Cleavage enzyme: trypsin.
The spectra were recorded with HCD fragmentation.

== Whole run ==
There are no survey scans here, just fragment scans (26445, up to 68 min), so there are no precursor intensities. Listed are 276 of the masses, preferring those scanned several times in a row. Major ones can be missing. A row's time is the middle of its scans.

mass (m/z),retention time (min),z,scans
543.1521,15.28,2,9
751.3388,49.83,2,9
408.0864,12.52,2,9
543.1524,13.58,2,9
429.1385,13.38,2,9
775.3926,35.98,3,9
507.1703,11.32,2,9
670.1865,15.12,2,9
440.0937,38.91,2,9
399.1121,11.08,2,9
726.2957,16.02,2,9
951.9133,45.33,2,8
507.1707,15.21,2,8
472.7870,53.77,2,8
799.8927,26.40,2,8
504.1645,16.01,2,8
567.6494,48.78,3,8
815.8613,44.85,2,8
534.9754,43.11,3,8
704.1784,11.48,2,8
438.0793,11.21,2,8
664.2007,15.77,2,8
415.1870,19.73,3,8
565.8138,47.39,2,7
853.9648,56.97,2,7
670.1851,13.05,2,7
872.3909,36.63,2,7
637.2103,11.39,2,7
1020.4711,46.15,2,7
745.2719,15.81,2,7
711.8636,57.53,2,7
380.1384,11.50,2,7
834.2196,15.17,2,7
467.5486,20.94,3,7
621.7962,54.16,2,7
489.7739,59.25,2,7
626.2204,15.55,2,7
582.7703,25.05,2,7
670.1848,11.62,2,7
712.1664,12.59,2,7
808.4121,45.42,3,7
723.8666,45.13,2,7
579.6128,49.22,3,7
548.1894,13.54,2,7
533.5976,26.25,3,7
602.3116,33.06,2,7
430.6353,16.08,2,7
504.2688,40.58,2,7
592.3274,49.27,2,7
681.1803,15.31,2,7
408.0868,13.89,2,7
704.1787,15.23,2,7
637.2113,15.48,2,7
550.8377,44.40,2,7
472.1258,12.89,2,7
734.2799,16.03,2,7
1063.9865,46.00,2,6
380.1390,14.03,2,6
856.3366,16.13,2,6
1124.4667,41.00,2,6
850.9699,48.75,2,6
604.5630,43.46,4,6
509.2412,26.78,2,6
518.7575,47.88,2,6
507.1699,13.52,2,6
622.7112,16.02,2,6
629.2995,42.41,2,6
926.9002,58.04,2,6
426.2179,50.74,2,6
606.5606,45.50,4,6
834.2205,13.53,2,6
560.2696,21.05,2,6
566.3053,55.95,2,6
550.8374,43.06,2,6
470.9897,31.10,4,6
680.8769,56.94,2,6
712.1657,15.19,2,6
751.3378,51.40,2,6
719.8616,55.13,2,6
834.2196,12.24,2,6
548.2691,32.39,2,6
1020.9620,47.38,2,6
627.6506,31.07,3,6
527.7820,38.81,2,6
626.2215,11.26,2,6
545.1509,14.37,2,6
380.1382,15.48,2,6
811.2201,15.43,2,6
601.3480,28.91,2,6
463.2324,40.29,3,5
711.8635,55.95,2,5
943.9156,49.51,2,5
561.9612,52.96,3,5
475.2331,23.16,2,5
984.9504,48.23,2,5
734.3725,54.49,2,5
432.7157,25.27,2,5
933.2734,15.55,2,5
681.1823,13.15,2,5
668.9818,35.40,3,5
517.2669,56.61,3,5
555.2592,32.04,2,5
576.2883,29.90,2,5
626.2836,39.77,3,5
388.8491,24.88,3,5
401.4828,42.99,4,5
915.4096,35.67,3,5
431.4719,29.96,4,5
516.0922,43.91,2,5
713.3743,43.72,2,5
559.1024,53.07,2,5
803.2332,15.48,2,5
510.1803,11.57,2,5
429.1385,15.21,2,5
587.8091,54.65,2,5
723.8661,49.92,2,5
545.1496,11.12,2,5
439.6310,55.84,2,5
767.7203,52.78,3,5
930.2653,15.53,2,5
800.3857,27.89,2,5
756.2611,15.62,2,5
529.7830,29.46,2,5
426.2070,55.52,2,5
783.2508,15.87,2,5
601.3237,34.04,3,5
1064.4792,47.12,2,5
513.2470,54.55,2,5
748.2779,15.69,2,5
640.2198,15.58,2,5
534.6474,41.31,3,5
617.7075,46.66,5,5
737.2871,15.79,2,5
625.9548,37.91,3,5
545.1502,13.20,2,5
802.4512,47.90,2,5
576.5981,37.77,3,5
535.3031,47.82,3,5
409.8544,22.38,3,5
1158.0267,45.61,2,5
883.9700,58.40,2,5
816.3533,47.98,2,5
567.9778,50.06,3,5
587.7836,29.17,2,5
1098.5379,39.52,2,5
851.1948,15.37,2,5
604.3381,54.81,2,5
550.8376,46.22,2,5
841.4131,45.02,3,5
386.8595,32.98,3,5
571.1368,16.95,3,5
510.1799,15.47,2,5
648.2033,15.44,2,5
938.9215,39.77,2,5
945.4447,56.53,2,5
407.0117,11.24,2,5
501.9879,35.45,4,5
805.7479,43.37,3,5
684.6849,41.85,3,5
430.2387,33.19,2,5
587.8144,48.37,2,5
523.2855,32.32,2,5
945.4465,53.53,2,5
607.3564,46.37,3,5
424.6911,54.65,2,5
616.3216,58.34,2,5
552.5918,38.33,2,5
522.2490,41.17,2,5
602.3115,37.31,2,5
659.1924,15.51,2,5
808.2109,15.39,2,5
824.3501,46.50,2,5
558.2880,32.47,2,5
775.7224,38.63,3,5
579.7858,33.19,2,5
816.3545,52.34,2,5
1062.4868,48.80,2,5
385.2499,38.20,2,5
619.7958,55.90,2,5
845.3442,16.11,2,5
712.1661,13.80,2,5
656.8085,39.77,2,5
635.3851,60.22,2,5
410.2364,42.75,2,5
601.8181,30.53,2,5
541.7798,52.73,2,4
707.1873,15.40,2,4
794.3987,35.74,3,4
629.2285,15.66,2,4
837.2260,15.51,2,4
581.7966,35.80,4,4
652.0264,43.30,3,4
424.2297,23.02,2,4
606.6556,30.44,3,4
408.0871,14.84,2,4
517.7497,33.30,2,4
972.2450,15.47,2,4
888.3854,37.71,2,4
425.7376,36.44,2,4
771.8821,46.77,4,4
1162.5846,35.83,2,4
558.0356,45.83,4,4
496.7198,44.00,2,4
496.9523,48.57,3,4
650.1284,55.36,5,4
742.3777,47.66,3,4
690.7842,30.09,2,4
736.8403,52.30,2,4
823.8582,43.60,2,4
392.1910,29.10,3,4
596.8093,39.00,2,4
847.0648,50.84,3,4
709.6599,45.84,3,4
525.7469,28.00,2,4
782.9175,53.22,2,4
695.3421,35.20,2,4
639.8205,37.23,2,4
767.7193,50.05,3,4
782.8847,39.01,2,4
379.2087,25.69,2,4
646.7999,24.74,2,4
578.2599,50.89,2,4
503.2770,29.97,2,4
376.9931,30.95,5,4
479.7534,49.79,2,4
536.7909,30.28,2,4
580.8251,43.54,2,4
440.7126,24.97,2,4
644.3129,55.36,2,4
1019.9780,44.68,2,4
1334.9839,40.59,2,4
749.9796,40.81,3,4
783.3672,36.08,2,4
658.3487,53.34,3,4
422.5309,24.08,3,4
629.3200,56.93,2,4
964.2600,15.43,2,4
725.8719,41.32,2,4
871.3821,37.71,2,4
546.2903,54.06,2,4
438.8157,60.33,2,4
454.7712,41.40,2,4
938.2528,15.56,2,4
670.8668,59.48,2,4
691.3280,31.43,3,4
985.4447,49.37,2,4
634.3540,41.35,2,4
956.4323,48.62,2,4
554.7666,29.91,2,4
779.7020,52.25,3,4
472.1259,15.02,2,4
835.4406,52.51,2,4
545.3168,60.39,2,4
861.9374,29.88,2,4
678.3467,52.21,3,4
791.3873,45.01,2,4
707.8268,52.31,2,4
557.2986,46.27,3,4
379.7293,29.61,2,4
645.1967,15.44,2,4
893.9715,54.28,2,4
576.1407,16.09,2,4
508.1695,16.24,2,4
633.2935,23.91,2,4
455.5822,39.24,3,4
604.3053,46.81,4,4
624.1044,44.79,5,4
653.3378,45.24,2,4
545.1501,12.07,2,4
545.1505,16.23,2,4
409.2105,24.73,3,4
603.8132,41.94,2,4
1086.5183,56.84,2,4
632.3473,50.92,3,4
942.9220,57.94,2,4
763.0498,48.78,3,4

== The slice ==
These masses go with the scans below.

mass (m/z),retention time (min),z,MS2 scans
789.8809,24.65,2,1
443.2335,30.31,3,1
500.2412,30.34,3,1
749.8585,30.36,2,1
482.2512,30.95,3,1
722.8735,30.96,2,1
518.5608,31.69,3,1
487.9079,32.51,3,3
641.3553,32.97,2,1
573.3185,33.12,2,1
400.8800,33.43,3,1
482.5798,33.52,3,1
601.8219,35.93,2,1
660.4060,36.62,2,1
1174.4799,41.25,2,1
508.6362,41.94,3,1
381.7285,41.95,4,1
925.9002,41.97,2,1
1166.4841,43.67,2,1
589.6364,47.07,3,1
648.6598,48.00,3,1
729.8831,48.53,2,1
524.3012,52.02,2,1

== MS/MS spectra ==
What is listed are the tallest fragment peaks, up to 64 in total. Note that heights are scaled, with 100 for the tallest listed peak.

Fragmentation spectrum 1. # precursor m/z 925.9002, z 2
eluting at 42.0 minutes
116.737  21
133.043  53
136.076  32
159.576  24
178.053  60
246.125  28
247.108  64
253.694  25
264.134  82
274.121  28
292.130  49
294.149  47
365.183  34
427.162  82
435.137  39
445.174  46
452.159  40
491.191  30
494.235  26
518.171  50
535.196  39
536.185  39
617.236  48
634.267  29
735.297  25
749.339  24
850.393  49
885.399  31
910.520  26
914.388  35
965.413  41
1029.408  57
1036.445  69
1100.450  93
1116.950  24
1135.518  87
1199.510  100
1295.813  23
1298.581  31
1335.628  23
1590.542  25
Rank 1: QYC[+57.0215]TVVADTGDFEAM[+15.9949]K (prob. 99%)
Fragment ions:
116.737  21 (none)
133.043  53 (Imm-C(cam))
136.076  32 (Imm-Y)
159.576  24 (none)
178.053  60 (none)
246.125  28 (none)
247.108  64 (none)
253.694  25 (none)
264.134  82 (a2)
274.121  28 (b2-18)
292.130  49 (b2)
294.149  47 (y2)
365.183  34 (y3)
427.162  82 (none)
435.137  39 (b3-17)
445.174  46 (none)
452.159  40 (b3)
491.191  30 (none)
494.235  26 (y4)
518.171  50 (none)
535.196  39 (b4-18)
536.185  39 (b4-17)
617.236  48 (none)
634.267  29 (b5-18)
735.297  25 (none)
749.339  24 (y7-64)
850.393  49 (y8-64)
885.399  31 (none)
910.520  26 (none)
914.388  35 (y8)
965.413  41 (y9-64)
1029.408  57 (y9)
1036.445  69 (none)
1100.450  93 (y10)
1116.950  24 (none)
1135.518  87 (y11-64)
1199.510  100 (y11)
1295.813  23 (none)
1298.581  31 (y12)
1335.628  23 (y13-64)
1590.542  25 (none)

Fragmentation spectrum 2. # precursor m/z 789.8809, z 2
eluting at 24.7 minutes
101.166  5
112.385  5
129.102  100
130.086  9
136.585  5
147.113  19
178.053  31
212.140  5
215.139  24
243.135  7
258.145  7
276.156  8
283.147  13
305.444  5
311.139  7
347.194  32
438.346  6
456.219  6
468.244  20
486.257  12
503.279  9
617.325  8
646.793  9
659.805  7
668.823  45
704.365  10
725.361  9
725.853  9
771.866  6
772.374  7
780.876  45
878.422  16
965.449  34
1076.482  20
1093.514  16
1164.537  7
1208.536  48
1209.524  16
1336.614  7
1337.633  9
Rank 1: EIKDQSSSSNGVAEK (prob. 99%)
Fragment ions:
101.166  5 (none)
112.385  5 (none)
129.102  100 (y1-18)
130.086  9 (y1-17)
136.585  5 (none)
147.113  19 (y1)
178.053  31 (none)
212.140  5 (none)
215.139  24 (a2)
243.135  7 (b2)
258.145  7 (y2-18)
276.156  8 (y2)
283.147  13 (none)
305.444  5 (none)
311.139  7 (none)
347.194  32 (y3)
438.346  6 (none)
456.219  6 (none)
468.244  20 (b4-18)
486.257  12 (b4)
503.279  9 (y5)
617.325  8 (y6)
646.793  9 (none)
659.805  7 (y13-18(2+))
668.823  45 (y13(2+))
704.365  10 (y7)
725.361  9 (y14(2+))
725.853  9 (none)
771.866  6 (none)
772.374  7 (none)
780.876  45 (precursor-18(2+))
878.422  16 (y9)
965.449  34 (y10)
1076.482  20 (b10)
1093.514  16 (y11)
1164.537  7 (none)
1208.536  48 (y12)
1209.524  16 (none)
1336.614  7 (y13)
1337.633  9 (none)

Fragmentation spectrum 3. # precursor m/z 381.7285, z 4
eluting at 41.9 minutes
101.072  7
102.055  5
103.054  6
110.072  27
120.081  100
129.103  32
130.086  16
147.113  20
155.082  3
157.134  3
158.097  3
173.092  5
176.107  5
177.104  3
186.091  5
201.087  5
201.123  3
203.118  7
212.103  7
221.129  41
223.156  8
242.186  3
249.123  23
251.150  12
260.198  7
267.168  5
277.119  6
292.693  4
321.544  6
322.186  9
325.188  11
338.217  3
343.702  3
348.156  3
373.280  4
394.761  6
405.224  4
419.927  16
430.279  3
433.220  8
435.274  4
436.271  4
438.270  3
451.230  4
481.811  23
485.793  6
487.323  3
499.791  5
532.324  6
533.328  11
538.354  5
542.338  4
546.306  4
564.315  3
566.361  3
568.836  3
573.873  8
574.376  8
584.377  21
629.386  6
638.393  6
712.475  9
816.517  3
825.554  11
Rank 1: TFEALHLKPNLLK (prob. 99%)
Fragment ions:
101.072  7 (none)
102.055  5 (Imm-E)
103.054  6 (none)
110.072  27 (Imm-H)
120.081  100 (Imm-F)
129.103  32 (y1-18)
130.086  16 (y1-17)
147.113  20 (y1)
155.082  3 (none)
157.134  3 (none)
158.097  3 (none)
173.092  5 (EA-28 internal)
176.107  5 (none)
177.104  3 (none)
186.091  5 (none)
201.087  5 (EA internal)
201.123  3 (none)
203.118  7 (none)
212.103  7 (PN internal)
221.129  41 (a2)
223.156  8 (LH-28 internal)
242.186  3 (y2-18)
249.123  23 (b2)
251.150  12 (LH internal)
260.198  7 (y2)
267.168  5 (none)
277.119  6 (FE internal)
292.693  4 (y5(2+))
321.544  6 (y8(3+))
322.186  9 (ALH internal)
325.188  11 (PNL internal)
338.217  3 (none)
343.702  3 (none)
348.156  3 (FEA internal)
373.280  4 (y3)
394.761  6 (none)
405.224  4 (none)
419.927  16 (none)
430.279  3 (none)
433.220  8 (none)
435.274  4 (ALHL internal)
436.271  4 (none)
438.270  3 (PNLL internal)
451.230  4 (EALH internal)
481.811  23 (y8(2+))
485.793  6 (none)
487.323  3 (y4)
499.791  5 (none)
532.324  6 (none)
533.328  11 (none)
538.354  5 (y9(2+))
542.338  4 (none)
546.306  4 (none)
564.315  3 (none)
566.361  3 (none)
568.836  3 (none)
573.873  8 (y10(2+))
574.376  8 (y10(2+) iso1)
584.377  21 (y5)
629.386  6 (y11-18(2+))
638.393  6 (y11(2+))
712.475  9 (y6)
816.517  3 (none)
825.554  11 (y7)

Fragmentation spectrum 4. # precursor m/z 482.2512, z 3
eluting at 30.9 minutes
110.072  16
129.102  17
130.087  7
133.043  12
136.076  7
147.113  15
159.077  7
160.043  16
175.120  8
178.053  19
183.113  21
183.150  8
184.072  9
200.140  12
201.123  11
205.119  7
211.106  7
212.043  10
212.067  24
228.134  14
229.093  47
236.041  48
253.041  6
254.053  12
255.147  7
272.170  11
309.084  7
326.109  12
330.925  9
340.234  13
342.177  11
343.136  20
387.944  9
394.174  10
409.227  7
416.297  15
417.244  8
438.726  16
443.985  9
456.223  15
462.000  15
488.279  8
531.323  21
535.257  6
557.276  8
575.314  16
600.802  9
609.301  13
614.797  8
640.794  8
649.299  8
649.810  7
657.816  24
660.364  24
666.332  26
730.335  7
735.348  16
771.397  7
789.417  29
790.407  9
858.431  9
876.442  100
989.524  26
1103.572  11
Rank 1: INNNLSEEDRLK (prob. 99%)
Fragment ions:
110.072  16 (none)
129.102  17 (y1-18)
130.087  7 (y1-17)
133.043  12 (none)
136.076  7 (none)
147.113  15 (y1)
159.077  7 (none)
160.043  16 (none)
175.120  8 (none)
178.053  19 (none)
183.113  21 (LS-18 internal)
183.150  8 (none)
184.072  9 (none)
200.140  12 (a2)
201.123  11 (LS internal)
205.119  7 (none)
211.106  7 (b2-17)
212.043  10 (none)
212.067  24 (none)
228.134  14 (b2)
229.093  47 (NN internal)
236.041  48 (none)
253.041  6 (none)
254.053  12 (none)
255.147  7 (none)
272.170  11 (none)
309.084  7 (none)
326.109  12 (none)
330.925  9 (none)
340.234  13 (none)
342.177  11 (b3)
343.136  20 (NNN internal)
387.944  9 (none)
394.174  10 (none)
409.227  7 (none)
416.297  15 (y3)
417.244  8 (none)
438.726  16 (y7(2+))
443.985  9 (none)
456.223  15 (b4)
462.000  15 (none)
488.279  8 (none)
531.323  21 (y4)
535.257  6 (none)
557.276  8 (none)
575.314  16 (none)
600.802  9 (y10-17(2+))
609.301  13 (y10(2+))
614.797  8 (none)
640.794  8 (none)
649.299  8 (none)
649.810  7 (b11(2+))
657.816  24 (y11-17(2+))
660.364  24 (y5)
666.332  26 (y11(2+))
730.335  7 (none)
735.348  16 (none)
771.397  7 (y6-18)
789.417  29 (y6)
790.407  9 (none)
858.431  9 (y7-18)
876.442  100 (y7)
989.524  26 (y8)
1103.572  11 (y9)

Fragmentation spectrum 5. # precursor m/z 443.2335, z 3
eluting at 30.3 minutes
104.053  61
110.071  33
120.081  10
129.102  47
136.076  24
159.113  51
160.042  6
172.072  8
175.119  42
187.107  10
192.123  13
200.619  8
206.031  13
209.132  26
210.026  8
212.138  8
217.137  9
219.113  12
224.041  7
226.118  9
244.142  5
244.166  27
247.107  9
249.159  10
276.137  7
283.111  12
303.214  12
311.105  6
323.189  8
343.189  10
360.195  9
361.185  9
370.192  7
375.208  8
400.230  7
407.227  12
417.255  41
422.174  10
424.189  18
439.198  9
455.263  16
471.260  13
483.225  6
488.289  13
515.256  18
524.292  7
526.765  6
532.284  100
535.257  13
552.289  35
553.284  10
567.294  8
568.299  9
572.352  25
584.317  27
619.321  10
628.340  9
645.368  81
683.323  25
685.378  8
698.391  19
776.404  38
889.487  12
Rank 1: KM[+15.9949]YLMLDNKR (prob. 99%)
Fragment ions:
104.053  61 (Imm-M)
110.071  33 (none)
120.081  10 (none)
129.102  47 (none)
136.076  24 (Imm-Y)
159.113  51 (none)
160.042  6 (none)
172.072  8 (none)
175.119  42 (y1)
187.107  10 (none)
192.123  13 (none)
200.619  8 (y3-17(2+))
206.031  13 (none)
209.132  26 (y3(2+))
210.026  8 (none)
212.138  8 (b2-64)
217.137  9 (none)
219.113  12 (none)
224.041  7 (none)
226.118  9 (none)
244.142  5 (none)
244.166  27 (none)
247.107  9 (none)
249.159  10 (none)
276.137  7 (b2)
283.111  12 (M[+15.9949]Y-28 internal)
303.214  12 (y2)
311.105  6 (M[+15.9949]Y internal)
323.189  8 (y5(2+))
343.189  10 (none)
360.195  9 (none)
361.185  9 (none)
370.192  7 (none)
375.208  8 (none)
400.230  7 (y3-17)
407.227  12 (none)
417.255  41 (y3)
422.174  10 (b3-17)
424.189  18 (M[+15.9949]YL internal)
439.198  9 (b3)
455.263  16 (none)
471.260  13 (none)
483.225  6 (none)
488.289  13 (b4-64)
515.256  18 (y4-17)
524.292  7 (a4)
526.765  6 (none)
532.284  100 (y4)
535.257  13 (b4-17)
552.289  35 (b4)
553.284  10 (none)
567.294  8 (none)
568.299  9 (none)
572.352  25 (none)
584.317  27 (none)
619.321  10 (b5-64)
628.340  9 (y5-17)
645.368  81 (y5)
683.323  25 (b5)
685.378  8 (none)
698.391  19 (none)
776.404  38 (y6)
889.487  12 (y7)

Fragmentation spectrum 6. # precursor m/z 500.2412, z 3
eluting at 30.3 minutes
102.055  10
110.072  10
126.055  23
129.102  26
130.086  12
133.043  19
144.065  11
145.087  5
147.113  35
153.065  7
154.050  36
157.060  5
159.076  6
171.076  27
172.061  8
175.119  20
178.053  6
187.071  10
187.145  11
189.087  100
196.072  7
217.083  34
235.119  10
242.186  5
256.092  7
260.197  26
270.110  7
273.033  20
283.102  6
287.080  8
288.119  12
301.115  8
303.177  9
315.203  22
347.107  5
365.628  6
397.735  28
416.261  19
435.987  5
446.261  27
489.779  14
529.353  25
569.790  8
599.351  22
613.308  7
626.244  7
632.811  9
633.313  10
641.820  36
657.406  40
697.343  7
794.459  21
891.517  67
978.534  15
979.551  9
Rank 1: SEGSC[+57.0215]SPHQLLQR (prob. 99%)
Fragment ions:
102.055  10 (Imm-E)
110.072  10 (Imm-H)
126.055  23 (none)
129.102  26 (none)
130.086  12 (none)
133.043  19 (Imm-C(cam))
144.065  11 (none)
145.087  5 (none)
147.113  35 (none)
153.065  7 (none)
154.050  36 (none)
157.060  5 (none)
159.076  6 (EG-28 internal)
171.076  27 (none)
172.061  8 (none)
175.119  20 (y1)
178.053  6 (none)
187.071  10 (EG internal)
187.145  11 (none)
189.087  100 (a2)
196.072  7 (none)
217.083  34 (b2)
235.119  10 (PH internal)
242.186  5 (none)
256.092  7 (b3-18)
260.197  26 (none)
270.110  7 (none)
273.033  20 (none)
283.102  6 (none)
287.080  8 (none)
288.119  12 (none)
301.115  8 (none)
303.177  9 (y2)
315.203  22 (none)
347.107  5 (none)
365.628  6 (none)
397.735  28 (y6(2+))
416.261  19 (y3)
435.987  5 (none)
446.261  27 (y7(2+))
489.779  14 (y8(2+))
529.353  25 (y4)
569.790  8 (y9(2+))
599.351  22 (none)
613.308  7 (y10(2+))
626.244  7 (none)
632.811  9 (y11-18(2+))
633.313  10 (y11-17(2+))
641.820  36 (y11(2+))
657.406  40 (y5)
697.343  7 (y12-18(2+))
794.459  21 (y6)
891.517  67 (y7)
978.534  15 (none)
979.551  9 (none)

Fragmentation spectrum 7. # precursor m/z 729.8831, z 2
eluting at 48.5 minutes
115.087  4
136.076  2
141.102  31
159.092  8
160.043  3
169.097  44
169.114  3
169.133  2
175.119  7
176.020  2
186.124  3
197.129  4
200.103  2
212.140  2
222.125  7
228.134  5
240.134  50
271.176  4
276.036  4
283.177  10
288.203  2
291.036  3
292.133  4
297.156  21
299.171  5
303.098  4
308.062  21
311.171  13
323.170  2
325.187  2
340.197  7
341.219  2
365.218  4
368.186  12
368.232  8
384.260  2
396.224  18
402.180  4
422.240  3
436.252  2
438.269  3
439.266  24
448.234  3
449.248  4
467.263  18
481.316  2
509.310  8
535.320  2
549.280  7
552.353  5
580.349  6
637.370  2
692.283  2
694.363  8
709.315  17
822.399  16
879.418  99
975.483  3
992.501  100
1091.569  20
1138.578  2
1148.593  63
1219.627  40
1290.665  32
Rank 1: APAAGVLGLC[+57.0215]TC[+57.0215]LR (prob. 99%)
Fragment ions:
115.087  4 (none)
136.076  2 (none)
141.102  31 (a2)
159.092  8 (none)
160.043  3 (none)
169.097  44 (b2)
169.114  3 (none)
169.133  2 (none)
175.119  7 (y1)
176.020  2 (none)
186.124  3 (none)
197.129  4 (none)
200.103  2 (AAG internal)
212.140  2 (a3)
222.125  7 (b3-18)
228.134  5 (AGV internal)
240.134  50 (b3)
271.176  4 (y2-17)
276.036  4 (none)
283.177  10 (a4)
288.203  2 (y2)
291.036  3 (none)
292.133  4 (none)
297.156  21 (PAAG internal)
299.171  5 (AAGV internal)
303.098  4 (none)
308.062  21 (none)
311.171  13 (b4)
323.170  2 (none)
325.187  2 (none)
340.197  7 (none)
341.219  2 (AGVL internal)
365.218  4 (none)
368.186  12 (none)
368.232  8 (none)
384.260  2 (none)
396.224  18 (PAAGV internal)
402.180  4 (none)
422.240  3 (none)
436.252  2 (none)
438.269  3 (none)
439.266  24 (a6)
448.234  3 (y3)
449.248  4 (b6-18)
467.263  18 (b6)
481.316  2 (none)
509.310  8 (PAAGVL internal)
535.320  2 (none)
549.280  7 (y4)
552.353  5 (a7)
580.349  6 (b7)
637.370  2 (b8)
692.283  2 (y5-17)
694.363  8 (y13(2+))
709.315  17 (y5)
822.399  16 (y6)
879.418  99 (y7)
975.483  3 (y8-17)
992.501  100 (y8)
1091.569  20 (y9)
1138.578  2 (none)
1148.593  63 (y10)
1219.627  40 (y11)
1290.665  32 (y12)

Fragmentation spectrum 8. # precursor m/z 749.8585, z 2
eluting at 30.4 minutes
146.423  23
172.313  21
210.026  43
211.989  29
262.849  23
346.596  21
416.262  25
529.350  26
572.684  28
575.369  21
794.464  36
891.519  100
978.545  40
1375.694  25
The same neutral mass as scan 6, in a different charge state and at about the same time. The peaks in common include that scan's y3, y4, y6 and y7.
Rank 1: SEGSC[+57.0215]SPHQLLQR (prob. 90%)
Fragment ions:
146.423  23 (none)
172.313  21 (none)
210.026  43 (none)
211.989  29 (none)
262.849  23 (none)
346.596  21 (none)
416.262  25 (y3)
529.350  26 (y4)
572.684  28 (none)
575.369  21 (none)
794.464  36 (y6)
891.519  100 (y7)
978.545  40 (y8)
1375.694  25 (none)

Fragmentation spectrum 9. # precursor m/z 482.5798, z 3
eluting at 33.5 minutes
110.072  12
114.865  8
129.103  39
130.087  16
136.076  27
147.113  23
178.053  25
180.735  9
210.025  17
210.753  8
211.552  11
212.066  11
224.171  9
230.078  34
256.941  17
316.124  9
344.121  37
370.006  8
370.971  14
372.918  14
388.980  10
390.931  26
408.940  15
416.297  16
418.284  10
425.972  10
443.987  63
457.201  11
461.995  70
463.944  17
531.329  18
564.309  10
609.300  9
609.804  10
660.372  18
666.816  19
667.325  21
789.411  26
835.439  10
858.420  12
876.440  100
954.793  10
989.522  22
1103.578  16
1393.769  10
Rank 1: INN[+0.9840]NLSEEDRLK (prob. 50%); else IN[+0.9840]NNLSEEDRLK (prob. 30%); else INNN[+0.9840]LSEEDRLK (prob. 20%)
The site of the modification is ambiguous.
Fragment ions, taking the likeliest candidate:
110.072  12 (none)
114.865  8 (none)
129.103  39 (y1-18)
130.087  16 (y1-17)
136.076  27 (none)
147.113  23 (y1)
178.053  25 (none)
180.735  9 (none)
210.025  17 (none)
210.753  8 (none)
211.552  11 (none)
212.066  11 (none)
224.171  9 (none)
230.078  34 (none)
256.941  17 (none)
316.124  9 (none)
344.121  37 (NN[+0.9840]N internal)
370.006  8 (none)
370.971  14 (none)
372.918  14 (none)
388.980  10 (none)
390.931  26 (none)
408.940  15 (none)
416.297  16 (y3)
418.284  10 (none)
425.972  10 (none)
443.987  63 (none)
457.201  11 (b4)
461.995  70 (none)
463.944  17 (none)
531.329  18 (y4)
564.309  10 (none)
609.300  9 (none)
609.804  10 (y10(2+))
660.372  18 (y5)
666.816  19 (y11(2+))
667.325  21 (none)
789.411  26 (y6)
835.439  10 (none)
858.420  12 (y7-18)
876.440  100 (y7)
954.793  10 (none)
989.522  22 (y8)
1103.578  16 (y9)
1393.769  10 (none)

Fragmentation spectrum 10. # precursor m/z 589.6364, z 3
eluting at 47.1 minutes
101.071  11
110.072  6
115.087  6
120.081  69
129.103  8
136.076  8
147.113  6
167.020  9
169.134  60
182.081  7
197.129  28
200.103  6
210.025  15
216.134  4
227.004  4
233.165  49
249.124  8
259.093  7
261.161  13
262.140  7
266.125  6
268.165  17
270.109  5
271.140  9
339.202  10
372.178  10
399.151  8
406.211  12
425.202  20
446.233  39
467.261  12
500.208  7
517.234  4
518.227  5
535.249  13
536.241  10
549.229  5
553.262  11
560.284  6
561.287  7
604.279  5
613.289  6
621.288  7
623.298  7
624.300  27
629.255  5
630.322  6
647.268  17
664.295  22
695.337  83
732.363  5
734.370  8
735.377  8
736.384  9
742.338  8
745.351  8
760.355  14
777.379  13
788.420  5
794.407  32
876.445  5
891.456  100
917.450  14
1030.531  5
Rank 1: FTR[+0.9840]EEIVPVAAQYDK (prob. 90%)
Fragment ions:
101.071  11 (Imm-Q)
110.072  6 (none)
115.087  6 (none)
120.081  69 (Imm-F)
129.103  8 (y1-18)
136.076  8 (Imm-Y)
147.113  6 (y1)
167.020  9 (none)
169.134  60 (VP-28 internal)
182.081  7 (none)
197.129  28 (VP internal)
200.103  6 (AQ internal)
210.025  15 (none)
216.134  4 (none)
227.004  4 (none)
233.165  49 (none)
249.124  8 (b2)
259.093  7 (EE internal)
261.161  13 (none)
262.140  7 (y2)
266.125  6 (none)
268.165  17 (PVA internal)
270.109  5 (none)
271.140  9 (AAQ internal)
339.202  10 (PVAA internal)
372.178  10 (EEI internal)
399.151  8 (none)
406.211  12 (b3)
425.202  20 (y3)
446.233  39 (y8(2+))
467.261  12 (PVAAQ internal)
500.208  7 (none)
517.234  4 (none)
518.227  5 (b4-17)
535.249  13 (b4)
536.241  10 (y4-17)
549.229  5 (none)
553.262  11 (y4)
560.284  6 (none)
561.287  7 (none)
604.279  5 (none)
613.289  6 (none)
621.288  7 (none)
623.298  7 (none)
624.300  27 (y5)
629.255  5 (none)
630.322  6 (PVAAQY internal)
647.268  17 (b5-17)
664.295  22 (b5)
695.337  83 (y6)
732.363  5 (none)
734.370  8 (none)
735.377  8 (none)
736.384  9 (none)
742.338  8 (none)
745.351  8 (none)
760.355  14 (b6-17)
777.379  13 (b6)
788.420  5 (none)
794.407  32 (y7)
876.445  5 (b7)
891.456  100 (y8)
917.450  14 (none)
1030.531  5 (none)

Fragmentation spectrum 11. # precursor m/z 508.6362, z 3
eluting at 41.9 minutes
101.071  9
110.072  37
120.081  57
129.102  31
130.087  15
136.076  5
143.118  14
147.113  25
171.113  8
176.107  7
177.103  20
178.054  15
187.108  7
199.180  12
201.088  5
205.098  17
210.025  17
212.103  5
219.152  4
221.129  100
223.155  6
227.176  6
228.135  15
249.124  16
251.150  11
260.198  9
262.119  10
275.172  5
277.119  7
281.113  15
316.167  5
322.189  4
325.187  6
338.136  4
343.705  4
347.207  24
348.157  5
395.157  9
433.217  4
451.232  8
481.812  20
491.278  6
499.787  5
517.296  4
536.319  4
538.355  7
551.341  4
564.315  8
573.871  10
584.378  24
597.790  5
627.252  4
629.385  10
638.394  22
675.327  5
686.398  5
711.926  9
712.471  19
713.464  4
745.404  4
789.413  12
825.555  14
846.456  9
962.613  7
Same neutral mass as scan 3, at another charge and at about the same time. Shared peaks include scan 3's y2, y5, y6, y7, y8(2+), y9(2+), y10(2+) and y11(2+).
Rank 1: TFEALHLKPNLLK (prob. 99%)
Fragment ions:
101.071  9 (none)
110.072  37 (Imm-H)
120.081  57 (Imm-F)
129.102  31 (y1-18)
130.087  15 (y1-17)
136.076  5 (none)
143.118  14 (none)
147.113  25 (y1)
171.113  8 (none)
176.107  7 (none)
177.103  20 (none)
178.054  15 (none)
187.108  7 (none)
199.180  12 (LL-28 internal)
201.088  5 (EA internal)
205.098  17 (none)
210.025  17 (none)
212.103  5 (PN internal)
219.152  4 (none)
221.129  100 (a2)
223.155  6 (LH-28 internal)
227.176  6 (LL internal)
228.135  15 (NL internal)
249.124  16 (b2)
251.150  11 (LH internal)
260.198  9 (y2)
262.119  10 (none)
275.172  5 (none)
277.119  7 (FE internal)
281.113  15 (none)
316.167  5 (none)
322.189  4 (ALH internal)
325.187  6 (PNL internal)
338.136  4 (none)
343.705  4 (none)
347.207  24 (none)
348.157  5 (FEA internal)
395.157  9 (none)
433.217  4 (none)
451.232  8 (EALH internal)
481.812  20 (y8(2+))
491.278  6 (none)
499.787  5 (none)
517.296  4 (none)
536.319  4 (none)
538.355  7 (y9(2+))
551.341  4 (none)
564.315  8 (none)
573.871  10 (y10(2+))
584.378  24 (y5)
597.790  5 (none)
627.252  4 (none)
629.385  10 (y11-18(2+))
638.394  22 (y11(2+))
675.327  5 (none)
686.398  5 (none)
711.926  9 (y12(2+))
712.471  19 (y6)
713.464  4 (none)
745.404  4 (none)
789.413  12 (none)
825.555  14 (y7)
846.456  9 (none)
962.613  7 (y8)

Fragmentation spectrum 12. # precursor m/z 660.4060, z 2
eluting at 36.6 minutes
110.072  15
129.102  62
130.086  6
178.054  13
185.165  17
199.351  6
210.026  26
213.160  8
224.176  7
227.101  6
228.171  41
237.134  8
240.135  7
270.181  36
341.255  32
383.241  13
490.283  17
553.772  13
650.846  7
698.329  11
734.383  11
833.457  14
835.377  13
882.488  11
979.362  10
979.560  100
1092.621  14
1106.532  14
Rank 1: VKIPEGLTVHVK (prob. 90%)
Fragment ions:
110.072  15 (Imm-H)
129.102  62 (y1-18)
130.086  6 (y1-17)
178.054  13 (none)
185.165  17 (none)
199.351  6 (none)
210.026  26 (none)
213.160  8 (none)
224.176  7 (none)
227.101  6 (PE internal)
228.171  41 (b2)
237.134  8 (VH internal)
240.135  7 (none)
270.181  36 (none)
341.255  32 (b3)
383.241  13 (y3)
490.283  17 (y9(2+))
553.772  13 (none)
650.846  7 (none)
698.329  11 (none)
734.383  11 (none)
833.457  14 (none)
835.377  13 (none)
882.488  11 (none)
979.362  10 (none)
979.560  100 (y9)
1092.621  14 (none)
1106.532  14 (none)

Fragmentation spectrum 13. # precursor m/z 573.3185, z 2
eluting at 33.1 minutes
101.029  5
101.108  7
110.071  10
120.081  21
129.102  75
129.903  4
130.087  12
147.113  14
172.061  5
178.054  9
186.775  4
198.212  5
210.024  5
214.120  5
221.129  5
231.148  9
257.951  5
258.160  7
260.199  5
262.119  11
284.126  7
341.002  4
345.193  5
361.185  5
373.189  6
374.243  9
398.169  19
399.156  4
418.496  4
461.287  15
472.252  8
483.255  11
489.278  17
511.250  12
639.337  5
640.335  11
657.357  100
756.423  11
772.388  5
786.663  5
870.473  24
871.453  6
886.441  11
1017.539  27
Rank 1: KFNVPADNIK (prob. 99%)
Fragment ions:
101.029  5 (none)
101.108  7 (a1)
110.071  10 (none)
120.081  21 (Imm-F)
129.102  75 (y1-18)
129.903  4 (none)
130.087  12 (y1-17)
147.113  14 (y1)
172.061  5 (none)
178.054  9 (none)
186.775  4 (none)
198.212  5 (none)
210.024  5 (none)
214.120  5 (NV internal)
221.129  5 (none)
231.148  9 (none)
257.951  5 (none)
258.160  7 (b2-18)
260.199  5 (y2)
262.119  11 (FN internal)
284.126  7 (PAD internal)
341.002  4 (none)
345.193  5 (none)
361.185  5 (FNV internal)
373.189  6 (b3-17)
374.243  9 (y3)
398.169  19 (PADN internal)
399.156  4 (none)
418.496  4 (none)
461.287  15 (a4)
472.252  8 (b4-17)
483.255  11 (none)
489.278  17 (b4)
511.250  12 (PADNI internal)
639.337  5 (y6-18)
640.335  11 (b6-17)
657.357  100 (y6)
756.423  11 (y7)
772.388  5 (b7)
786.663  5 (none)
870.473  24 (y8)
871.453  6 (none)
886.441  11 (b8)
1017.539  27 (y9)

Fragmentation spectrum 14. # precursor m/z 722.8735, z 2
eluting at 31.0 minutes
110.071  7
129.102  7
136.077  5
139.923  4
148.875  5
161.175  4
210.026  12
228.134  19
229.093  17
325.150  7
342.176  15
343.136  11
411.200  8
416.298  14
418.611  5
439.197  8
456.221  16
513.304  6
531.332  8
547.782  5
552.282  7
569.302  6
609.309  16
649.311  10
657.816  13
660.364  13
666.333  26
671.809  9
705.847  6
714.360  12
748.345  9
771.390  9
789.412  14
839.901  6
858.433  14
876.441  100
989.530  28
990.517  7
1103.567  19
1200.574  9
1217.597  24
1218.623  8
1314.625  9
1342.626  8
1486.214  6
The same neutral mass as scan 4, in a different charge state and at about the same time. Shared peaks include that scan's y4, y5, y6, y7, y8, y9, y10(2+) and y11(2+).
Rank 1: INNNLSEEDRLK (prob. 99%)
Fragment ions:
110.071  7 (none)
129.102  7 (y1-18)
136.077  5 (none)
139.923  4 (none)
148.875  5 (none)
161.175  4 (none)
210.026  12 (none)
228.134  19 (b2)
229.093  17 (NN internal)
325.150  7 (b3-17)
342.176  15 (b3)
343.136  11 (NNN internal)
411.200  8 (none)
416.298  14 (y3)
418.611  5 (none)
439.197  8 (b4-17)
456.221  16 (b4)
513.304  6 (none)
531.332  8 (y4)
547.782  5 (none)
552.282  7 (y9(2+))
569.302  6 (b5)
609.309  16 (y10(2+))
649.311  10 (none)
657.816  13 (y11-17(2+))
660.364  13 (y5)
666.333  26 (y11(2+))
671.809  9 (none)
705.847  6 (none)
714.360  12 (precursor-17(2+))
748.345  9 (none)
771.390  9 (y6-18)
789.412  14 (y6)
839.901  6 (none)
858.433  14 (y7-18)
876.441  100 (y7)
989.530  28 (y8)
990.517  7 (none)
1103.567  19 (y9)
1200.574  9 (y10-17)
1217.597  24 (y10)
1218.623  8 (none)
1314.625  9 (y11-17)
1342.626  8 (none)
1486.214  6 (none)

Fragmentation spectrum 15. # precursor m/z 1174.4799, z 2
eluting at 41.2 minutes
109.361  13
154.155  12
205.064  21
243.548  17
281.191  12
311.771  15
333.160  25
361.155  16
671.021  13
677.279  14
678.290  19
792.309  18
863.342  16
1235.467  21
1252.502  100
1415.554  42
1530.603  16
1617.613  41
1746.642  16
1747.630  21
Rank 1: M[+15.9949]GGVQLESDYPYEADNNNC[+57.0215]R (prob. 99%)
Fragment ions:
109.361  13 (none)
154.155  12 (none)
205.064  21 (b2)
243.548  17 (none)
281.191  12 (none)
311.771  15 (none)
333.160  25 (a4)
361.155  16 (b4)
671.021  13 (none)
677.279  14 (y5)
678.290  19 (none)
792.309  18 (y6)
863.342  16 (y7)
1235.467  21 (y10-17)
1252.502  100 (y10)
1415.554  42 (y11)
1530.603  16 (y12)
1617.613  41 (y13)
1746.642  16 (y14)
1747.630  21 (y14 iso1)

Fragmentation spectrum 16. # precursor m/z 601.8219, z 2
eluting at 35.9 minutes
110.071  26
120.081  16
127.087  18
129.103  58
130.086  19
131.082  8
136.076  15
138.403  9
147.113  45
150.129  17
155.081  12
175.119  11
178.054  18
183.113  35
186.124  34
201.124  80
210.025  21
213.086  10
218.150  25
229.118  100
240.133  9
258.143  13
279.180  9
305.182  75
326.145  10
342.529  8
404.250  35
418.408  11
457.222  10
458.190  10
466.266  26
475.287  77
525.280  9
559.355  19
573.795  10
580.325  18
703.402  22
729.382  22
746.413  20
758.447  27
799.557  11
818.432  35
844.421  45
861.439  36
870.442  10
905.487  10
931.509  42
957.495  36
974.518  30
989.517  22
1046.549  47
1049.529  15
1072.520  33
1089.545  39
Rank 1: IDLDNR[+0.9840]AVSAK (prob. 99%)
Fragment ions:
110.071  26 (none)
120.081  16 (none)
127.087  18 (none)
129.103  58 (y1-18)
130.086  19 (y1-17)
131.082  8 (none)
136.076  15 (none)
138.403  9 (none)
147.113  45 (y1)
150.129  17 (none)
155.081  12 (none)
175.119  11 (none)
178.054  18 (none)
183.113  35 (none)
186.124  34 (none)
201.124  80 (a2)
210.025  21 (none)
213.086  10 (none)
218.150  25 (y2)
229.118  100 (b2)
240.133  9 (AVS-18 internal)
258.143  13 (AVS internal)
279.180  9 (none)
305.182  75 (y3)
326.145  10 (none)
342.529  8 (none)
404.250  35 (y4)
418.408  11 (none)
457.222  10 (b4)
458.190  10 (DLDN internal)
466.266  26 (none)
475.287  77 (y5)
525.280  9 (none)
559.355  19 (none)
573.795  10 (none)
580.325  18 (none)
703.402  22 (none)
729.382  22 (y7-17)
746.413  20 (y7)
758.447  27 (none)
799.557  11 (none)
818.432  35 (none)
844.421  45 (y8-17)
861.439  36 (y8)
870.442  10 (none)
905.487  10 (none)
931.509  42 (none)
957.495  36 (y9-17)
974.518  30 (y9)
989.517  22 (none)
1046.549  47 (none)
1049.529  15 (none)
1072.520  33 (y10-17)
1089.545  39 (y10)

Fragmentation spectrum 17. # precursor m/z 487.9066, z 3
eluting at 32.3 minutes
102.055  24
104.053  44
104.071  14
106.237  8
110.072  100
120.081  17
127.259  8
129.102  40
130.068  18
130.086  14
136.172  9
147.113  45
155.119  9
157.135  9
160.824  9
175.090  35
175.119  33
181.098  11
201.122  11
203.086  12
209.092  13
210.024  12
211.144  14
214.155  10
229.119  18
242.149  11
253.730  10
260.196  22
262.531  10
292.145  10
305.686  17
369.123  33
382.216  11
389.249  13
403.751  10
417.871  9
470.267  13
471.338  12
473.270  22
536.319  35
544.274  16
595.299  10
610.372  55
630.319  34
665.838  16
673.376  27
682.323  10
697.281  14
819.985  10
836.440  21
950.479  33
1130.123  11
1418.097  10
Rank 1: MAATHNYHFLTR (prob. 99%)
Fragment ions:
102.055  24 (none)
104.053  44 (Imm-M)
104.071  14 (none)
106.237  8 (none)
110.072  100 (Imm-H)
120.081  17 (Imm-F)
127.259  8 (none)
129.102  40 (none)
130.068  18 (none)
130.086  14 (none)
136.172  9 (none)
147.113  45 (none)
155.119  9 (none)
157.135  9 (none)
160.824  9 (none)
175.090  35 (a2)
175.119  33 (y1)
181.098  11 (none)
201.122  11 (none)
203.086  12 (b2)
209.092  13 (none)
210.024  12 (none)
211.144  14 (none)
214.155  10 (none)
229.119  18 (none)
242.149  11 (none)
253.730  10 (none)
260.196  22 (none)
262.531  10 (none)
292.145  10 (none)
305.686  17 (none)
369.123  33 (none)
382.216  11 (none)
389.249  13 (y3)
403.751  10 (none)
417.871  9 (none)
470.267  13 (none)
471.338  12 (none)
473.270  22 (none)
536.319  35 (y4)
544.274  16 (y8(2+))
595.299  10 (none)
610.372  55 (none)
630.319  34 (y10(2+))
665.838  16 (y11(2+))
673.376  27 (y5)
682.323  10 (none)
697.281  14 (none)
819.985  10 (none)
836.440  21 (y6)
950.479  33 (y7)
1130.123  11 (none)
1418.097  10 (none)

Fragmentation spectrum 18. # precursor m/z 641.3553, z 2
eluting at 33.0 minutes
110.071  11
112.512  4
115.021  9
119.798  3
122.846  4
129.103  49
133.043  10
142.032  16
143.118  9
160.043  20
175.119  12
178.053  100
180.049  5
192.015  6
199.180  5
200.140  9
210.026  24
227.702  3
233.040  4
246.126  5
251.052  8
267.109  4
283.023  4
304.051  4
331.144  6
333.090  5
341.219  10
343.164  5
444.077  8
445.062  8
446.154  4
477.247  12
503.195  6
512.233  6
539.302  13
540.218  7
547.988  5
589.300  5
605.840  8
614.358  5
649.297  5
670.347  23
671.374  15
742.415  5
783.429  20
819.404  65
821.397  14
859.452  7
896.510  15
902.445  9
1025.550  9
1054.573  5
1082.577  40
Rank 1: AKGELIMGIGHR (prob. 99%)
Fragment ions:
110.071  11 (Imm-H)
112.512  4 (none)
115.021  9 (none)
119.798  3 (none)
122.846  4 (none)
129.103  49 (none)
133.043  10 (none)
142.032  16 (none)
143.118  9 (none)
160.043  20 (none)
175.119  12 (y1)
178.053  100 (none)
180.049  5 (none)
192.015  6 (none)
199.180  5 (none)
200.140  9 (b2)
210.026  24 (none)
227.702  3 (none)
233.040  4 (none)
246.126  5 (none)
251.052  8 (none)
267.109  4 (none)
283.023  4 (none)
304.051  4 (none)
331.144  6 (none)
333.090  5 (none)
341.219  10 (none)
343.164  5 (none)
444.077  8 (none)
445.062  8 (none)
446.154  4 (none)
477.247  12 (none)
503.195  6 (none)
512.233  6 (none)
539.302  13 (y5)
540.218  7 (none)
547.988  5 (none)
589.300  5 (none)
605.840  8 (y11(2+))
614.358  5 (none)
649.297  5 (none)
670.347  23 (y6)
671.374  15 (none)
742.415  5 (none)
783.429  20 (y7)
819.404  65 (none)
821.397  14 (none)
859.452  7 (none)
896.510  15 (y8)
902.445  9 (none)
1025.550  9 (y9)
1054.573  5 (none)
1082.577  40 (y10)

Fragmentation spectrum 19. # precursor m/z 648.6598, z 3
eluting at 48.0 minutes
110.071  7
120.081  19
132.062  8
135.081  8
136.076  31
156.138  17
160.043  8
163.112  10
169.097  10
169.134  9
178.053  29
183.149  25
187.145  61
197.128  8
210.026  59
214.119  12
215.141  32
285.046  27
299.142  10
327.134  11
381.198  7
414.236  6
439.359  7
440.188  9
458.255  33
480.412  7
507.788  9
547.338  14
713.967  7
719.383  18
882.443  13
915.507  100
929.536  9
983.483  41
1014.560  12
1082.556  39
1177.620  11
Rank 1: VNNFEYYVPVGDKFPR (prob. 90%)
Fragment ions:
110.071  7 (none)
120.081  19 (Imm-F)
132.062  8 (none)
135.081  8 (none)
136.076  31 (Imm-Y)
156.138  17 (none)
160.043  8 (none)
163.112  10 (none)
169.097  10 (none)
169.134  9 (none)
178.053  29 (none)
183.149  25 (none)
187.145  61 (none)
197.128  8 (none)
210.026  59 (none)
214.119  12 (b2)
215.141  32 (none)
285.046  27 (none)
299.142  10 (none)
327.134  11 (none)
381.198  7 (none)
414.236  6 (none)
439.359  7 (none)
440.188  9 (none)
458.255  33 (y8(2+))
480.412  7 (none)
507.788  9 (y9(2+))
547.338  14 (y4)
713.967  7 (none)
719.383  18 (y6)
882.443  13 (none)
915.507  100 (y8)
929.536  9 (none)
983.483  41 (none)
1014.560  12 (y9)
1082.556  39 (none)
1177.620  11 (y10)

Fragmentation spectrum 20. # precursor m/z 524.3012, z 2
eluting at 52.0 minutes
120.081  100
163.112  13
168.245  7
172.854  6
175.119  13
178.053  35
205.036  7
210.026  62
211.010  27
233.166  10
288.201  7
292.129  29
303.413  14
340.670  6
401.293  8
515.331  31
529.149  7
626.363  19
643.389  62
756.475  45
Rank 1: SGFLQNLIR (prob. 99%)
Fragment ions:
120.081  100 (Imm-F)
163.112  13 (none)
168.245  7 (none)
172.854  6 (none)
175.119  13 (y1)
178.053  35 (none)
205.036  7 (none)
210.026  62 (none)
211.010  27 (none)
233.166  10 (none)
288.201  7 (y2)
292.129  29 (b3)
303.413  14 (none)
340.670  6 (none)
401.293  8 (none)
515.331  31 (y4)
529.149  7 (none)
626.363  19 (y5-17)
643.389  62 (y5)
756.475  45 (y6)

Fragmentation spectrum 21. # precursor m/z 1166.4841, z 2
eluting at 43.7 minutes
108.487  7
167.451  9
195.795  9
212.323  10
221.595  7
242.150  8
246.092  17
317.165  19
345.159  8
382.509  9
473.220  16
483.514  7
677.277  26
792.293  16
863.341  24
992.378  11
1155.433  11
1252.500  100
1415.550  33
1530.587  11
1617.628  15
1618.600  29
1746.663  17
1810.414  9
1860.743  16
Compared with scan 15, this peptide measures about 15.99 Da lighter. Shared peaks include scan 15's y5, y6, y7, y10, y11, y12, y13 and y14. Shifted by that mass: scan 15's b4 to 345.159.
Rank 1: MGGVQLESDYPYEADNNNC[+57.0215]R (prob. 99%)
Fragment ions:
108.487  7 (none)
167.451  9 (none)
195.795  9 (none)
212.323  10 (none)
221.595  7 (none)
242.150  8 (QL internal)
246.092  17 (b3)
317.165  19 (a4)
345.159  8 (b4)
382.509  9 (none)
473.220  16 (b5)
483.514  7 (none)
677.277  26 (y5)
792.293  16 (y6)
863.341  24 (y7)
992.378  11 (y8)
1155.433  11 (y9)
1252.500  100 (y10)
1415.550  33 (y11)
1530.587  11 (y12)
1617.628  15 (y13)
1618.600  29 (none)
1746.663  17 (y14)
1810.414  9 (none)
1860.743  16 (none)

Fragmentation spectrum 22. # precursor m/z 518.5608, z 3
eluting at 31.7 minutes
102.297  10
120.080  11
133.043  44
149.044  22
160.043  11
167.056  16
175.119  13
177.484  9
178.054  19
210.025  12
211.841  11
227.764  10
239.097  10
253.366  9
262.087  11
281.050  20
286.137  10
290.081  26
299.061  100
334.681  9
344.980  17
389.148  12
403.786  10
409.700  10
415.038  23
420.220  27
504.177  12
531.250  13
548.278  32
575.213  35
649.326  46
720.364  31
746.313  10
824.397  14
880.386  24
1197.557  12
Rank 1: C[+57.0215]EVDAVC[+57.0215]ATQSGTR (prob. 99%)
Fragment ions:
102.297  10 (none)
120.080  11 (none)
133.043  44 (a1)
149.044  22 (none)
160.043  11 (none)
167.056  16 (none)
175.119  13 (y1)
177.484  9 (none)
178.054  19 (none)
210.025  12 (none)
211.841  11 (none)
227.764  10 (none)
239.097  10 (none)
253.366  9 (none)
262.087  11 (a2)
281.050  20 (none)
286.137  10 (VDA internal)
290.081  26 (b2)
299.061  100 (none)
334.681  9 (none)
344.980  17 (none)
389.148  12 (b3)
403.786  10 (none)
409.700  10 (none)
415.038  23 (none)
420.220  27 (y4)
504.177  12 (b4)
531.250  13 (y5-17)
548.278  32 (y5)
575.213  35 (b5)
649.326  46 (y6)
720.364  31 (y7)
746.313  10 (none)
824.397  14 (none)
880.386  24 (y8)
1197.557  12 (none)

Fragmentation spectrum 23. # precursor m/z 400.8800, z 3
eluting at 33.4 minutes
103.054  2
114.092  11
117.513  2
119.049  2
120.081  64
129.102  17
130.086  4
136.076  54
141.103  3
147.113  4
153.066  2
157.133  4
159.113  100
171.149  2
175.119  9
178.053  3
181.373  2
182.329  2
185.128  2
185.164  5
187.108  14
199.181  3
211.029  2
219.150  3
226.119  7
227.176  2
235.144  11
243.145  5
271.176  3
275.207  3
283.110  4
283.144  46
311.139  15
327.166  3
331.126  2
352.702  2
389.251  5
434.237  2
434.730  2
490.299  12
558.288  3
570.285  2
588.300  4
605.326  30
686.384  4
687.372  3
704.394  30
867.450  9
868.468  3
Rank 1: SVFYVN[+0.9840]TNKK (prob. 99%)
Fragment ions:
103.054  2 (none)
114.092  11 (none)
117.513  2 (none)
119.049  2 (none)
120.081  64 (Imm-F)
129.102  17 (y1-18)
130.086  4 (y1-17)
136.076  54 (Imm-Y)
141.103  3 (none)
147.113  4 (y1)
153.066  2 (none)
157.133  4 (none)
159.113  100 (a2)
171.149  2 (none)
175.119  9 (none)
178.053  3 (none)
181.373  2 (none)
182.329  2 (none)
185.128  2 (none)
185.164  5 (none)
187.108  14 (b2)
199.181  3 (none)
211.029  2 (none)
219.150  3 (none)
226.119  7 (none)
227.176  2 (none)
235.144  11 (none)
243.145  5 (NK internal)
271.176  3 (none)
275.207  3 (y2)
283.110  4 (none)
283.144  46 (FY-28 internal)
311.139  15 (FY internal)
327.166  3 (none)
331.126  2 (N[+0.9840]TN internal)
352.702  2 (y6(2+))
389.251  5 (y3)
434.237  2 (y7(2+))
434.730  2 (none)
490.299  12 (y4)
558.288  3 (none)
570.285  2 (none)
588.300  4 (y5-17)
605.326  30 (y5)
686.384  4 (y6-18)
687.372  3 (y6-17)
704.394  30 (y6)
867.450  9 (y7)
868.468  3 (none)

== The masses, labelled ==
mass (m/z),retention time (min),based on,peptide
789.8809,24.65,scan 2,EIKDQSSSSNGVAEK
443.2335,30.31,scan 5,KM[+15.9949]YLMLDNKR
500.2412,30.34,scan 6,SEGSC[+57.0215]SPHQLLQR
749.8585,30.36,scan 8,SEGSC[+57.0215]SPHQLLQR
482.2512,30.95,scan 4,INNNLSEEDRLK
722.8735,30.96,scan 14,INNNLSEEDRLK
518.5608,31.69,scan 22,C[+57.0215]EVDAVC[+57.0215]ATQSGTR
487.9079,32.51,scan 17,MAATHNYHFLTR
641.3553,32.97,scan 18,AKGELIMGIGHR
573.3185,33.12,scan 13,KFNVPADNIK
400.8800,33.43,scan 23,SVFYVN[+0.9840]TNKK
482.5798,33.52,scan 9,INN[+0.9840]NLSEEDRLK (site uncertain)
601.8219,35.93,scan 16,IDLDNR[+0.9840]AVSAK
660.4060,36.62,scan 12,VKIPEGLTVHVK
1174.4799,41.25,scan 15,M[+15.9949]GGVQLESDYPYEADNNNC[+57.0215]R
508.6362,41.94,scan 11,TFEALHLKPNLLK
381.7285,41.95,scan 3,TFEALHLKPNLLK
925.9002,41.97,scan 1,QYC[+57.0215]TVVADTGDFEAM[+15.9949]K
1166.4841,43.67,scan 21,MGGVQLESDYPYEADNNNC[+57.0215]R
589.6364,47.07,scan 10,FTR[+0.9840]EEIVPVAAQYDK
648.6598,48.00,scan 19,VNNFEYYVPVGDKFPR
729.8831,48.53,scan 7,APAAGVLGLC[+57.0215]TC[+57.0215]LR
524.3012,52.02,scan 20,SGFLQNLIR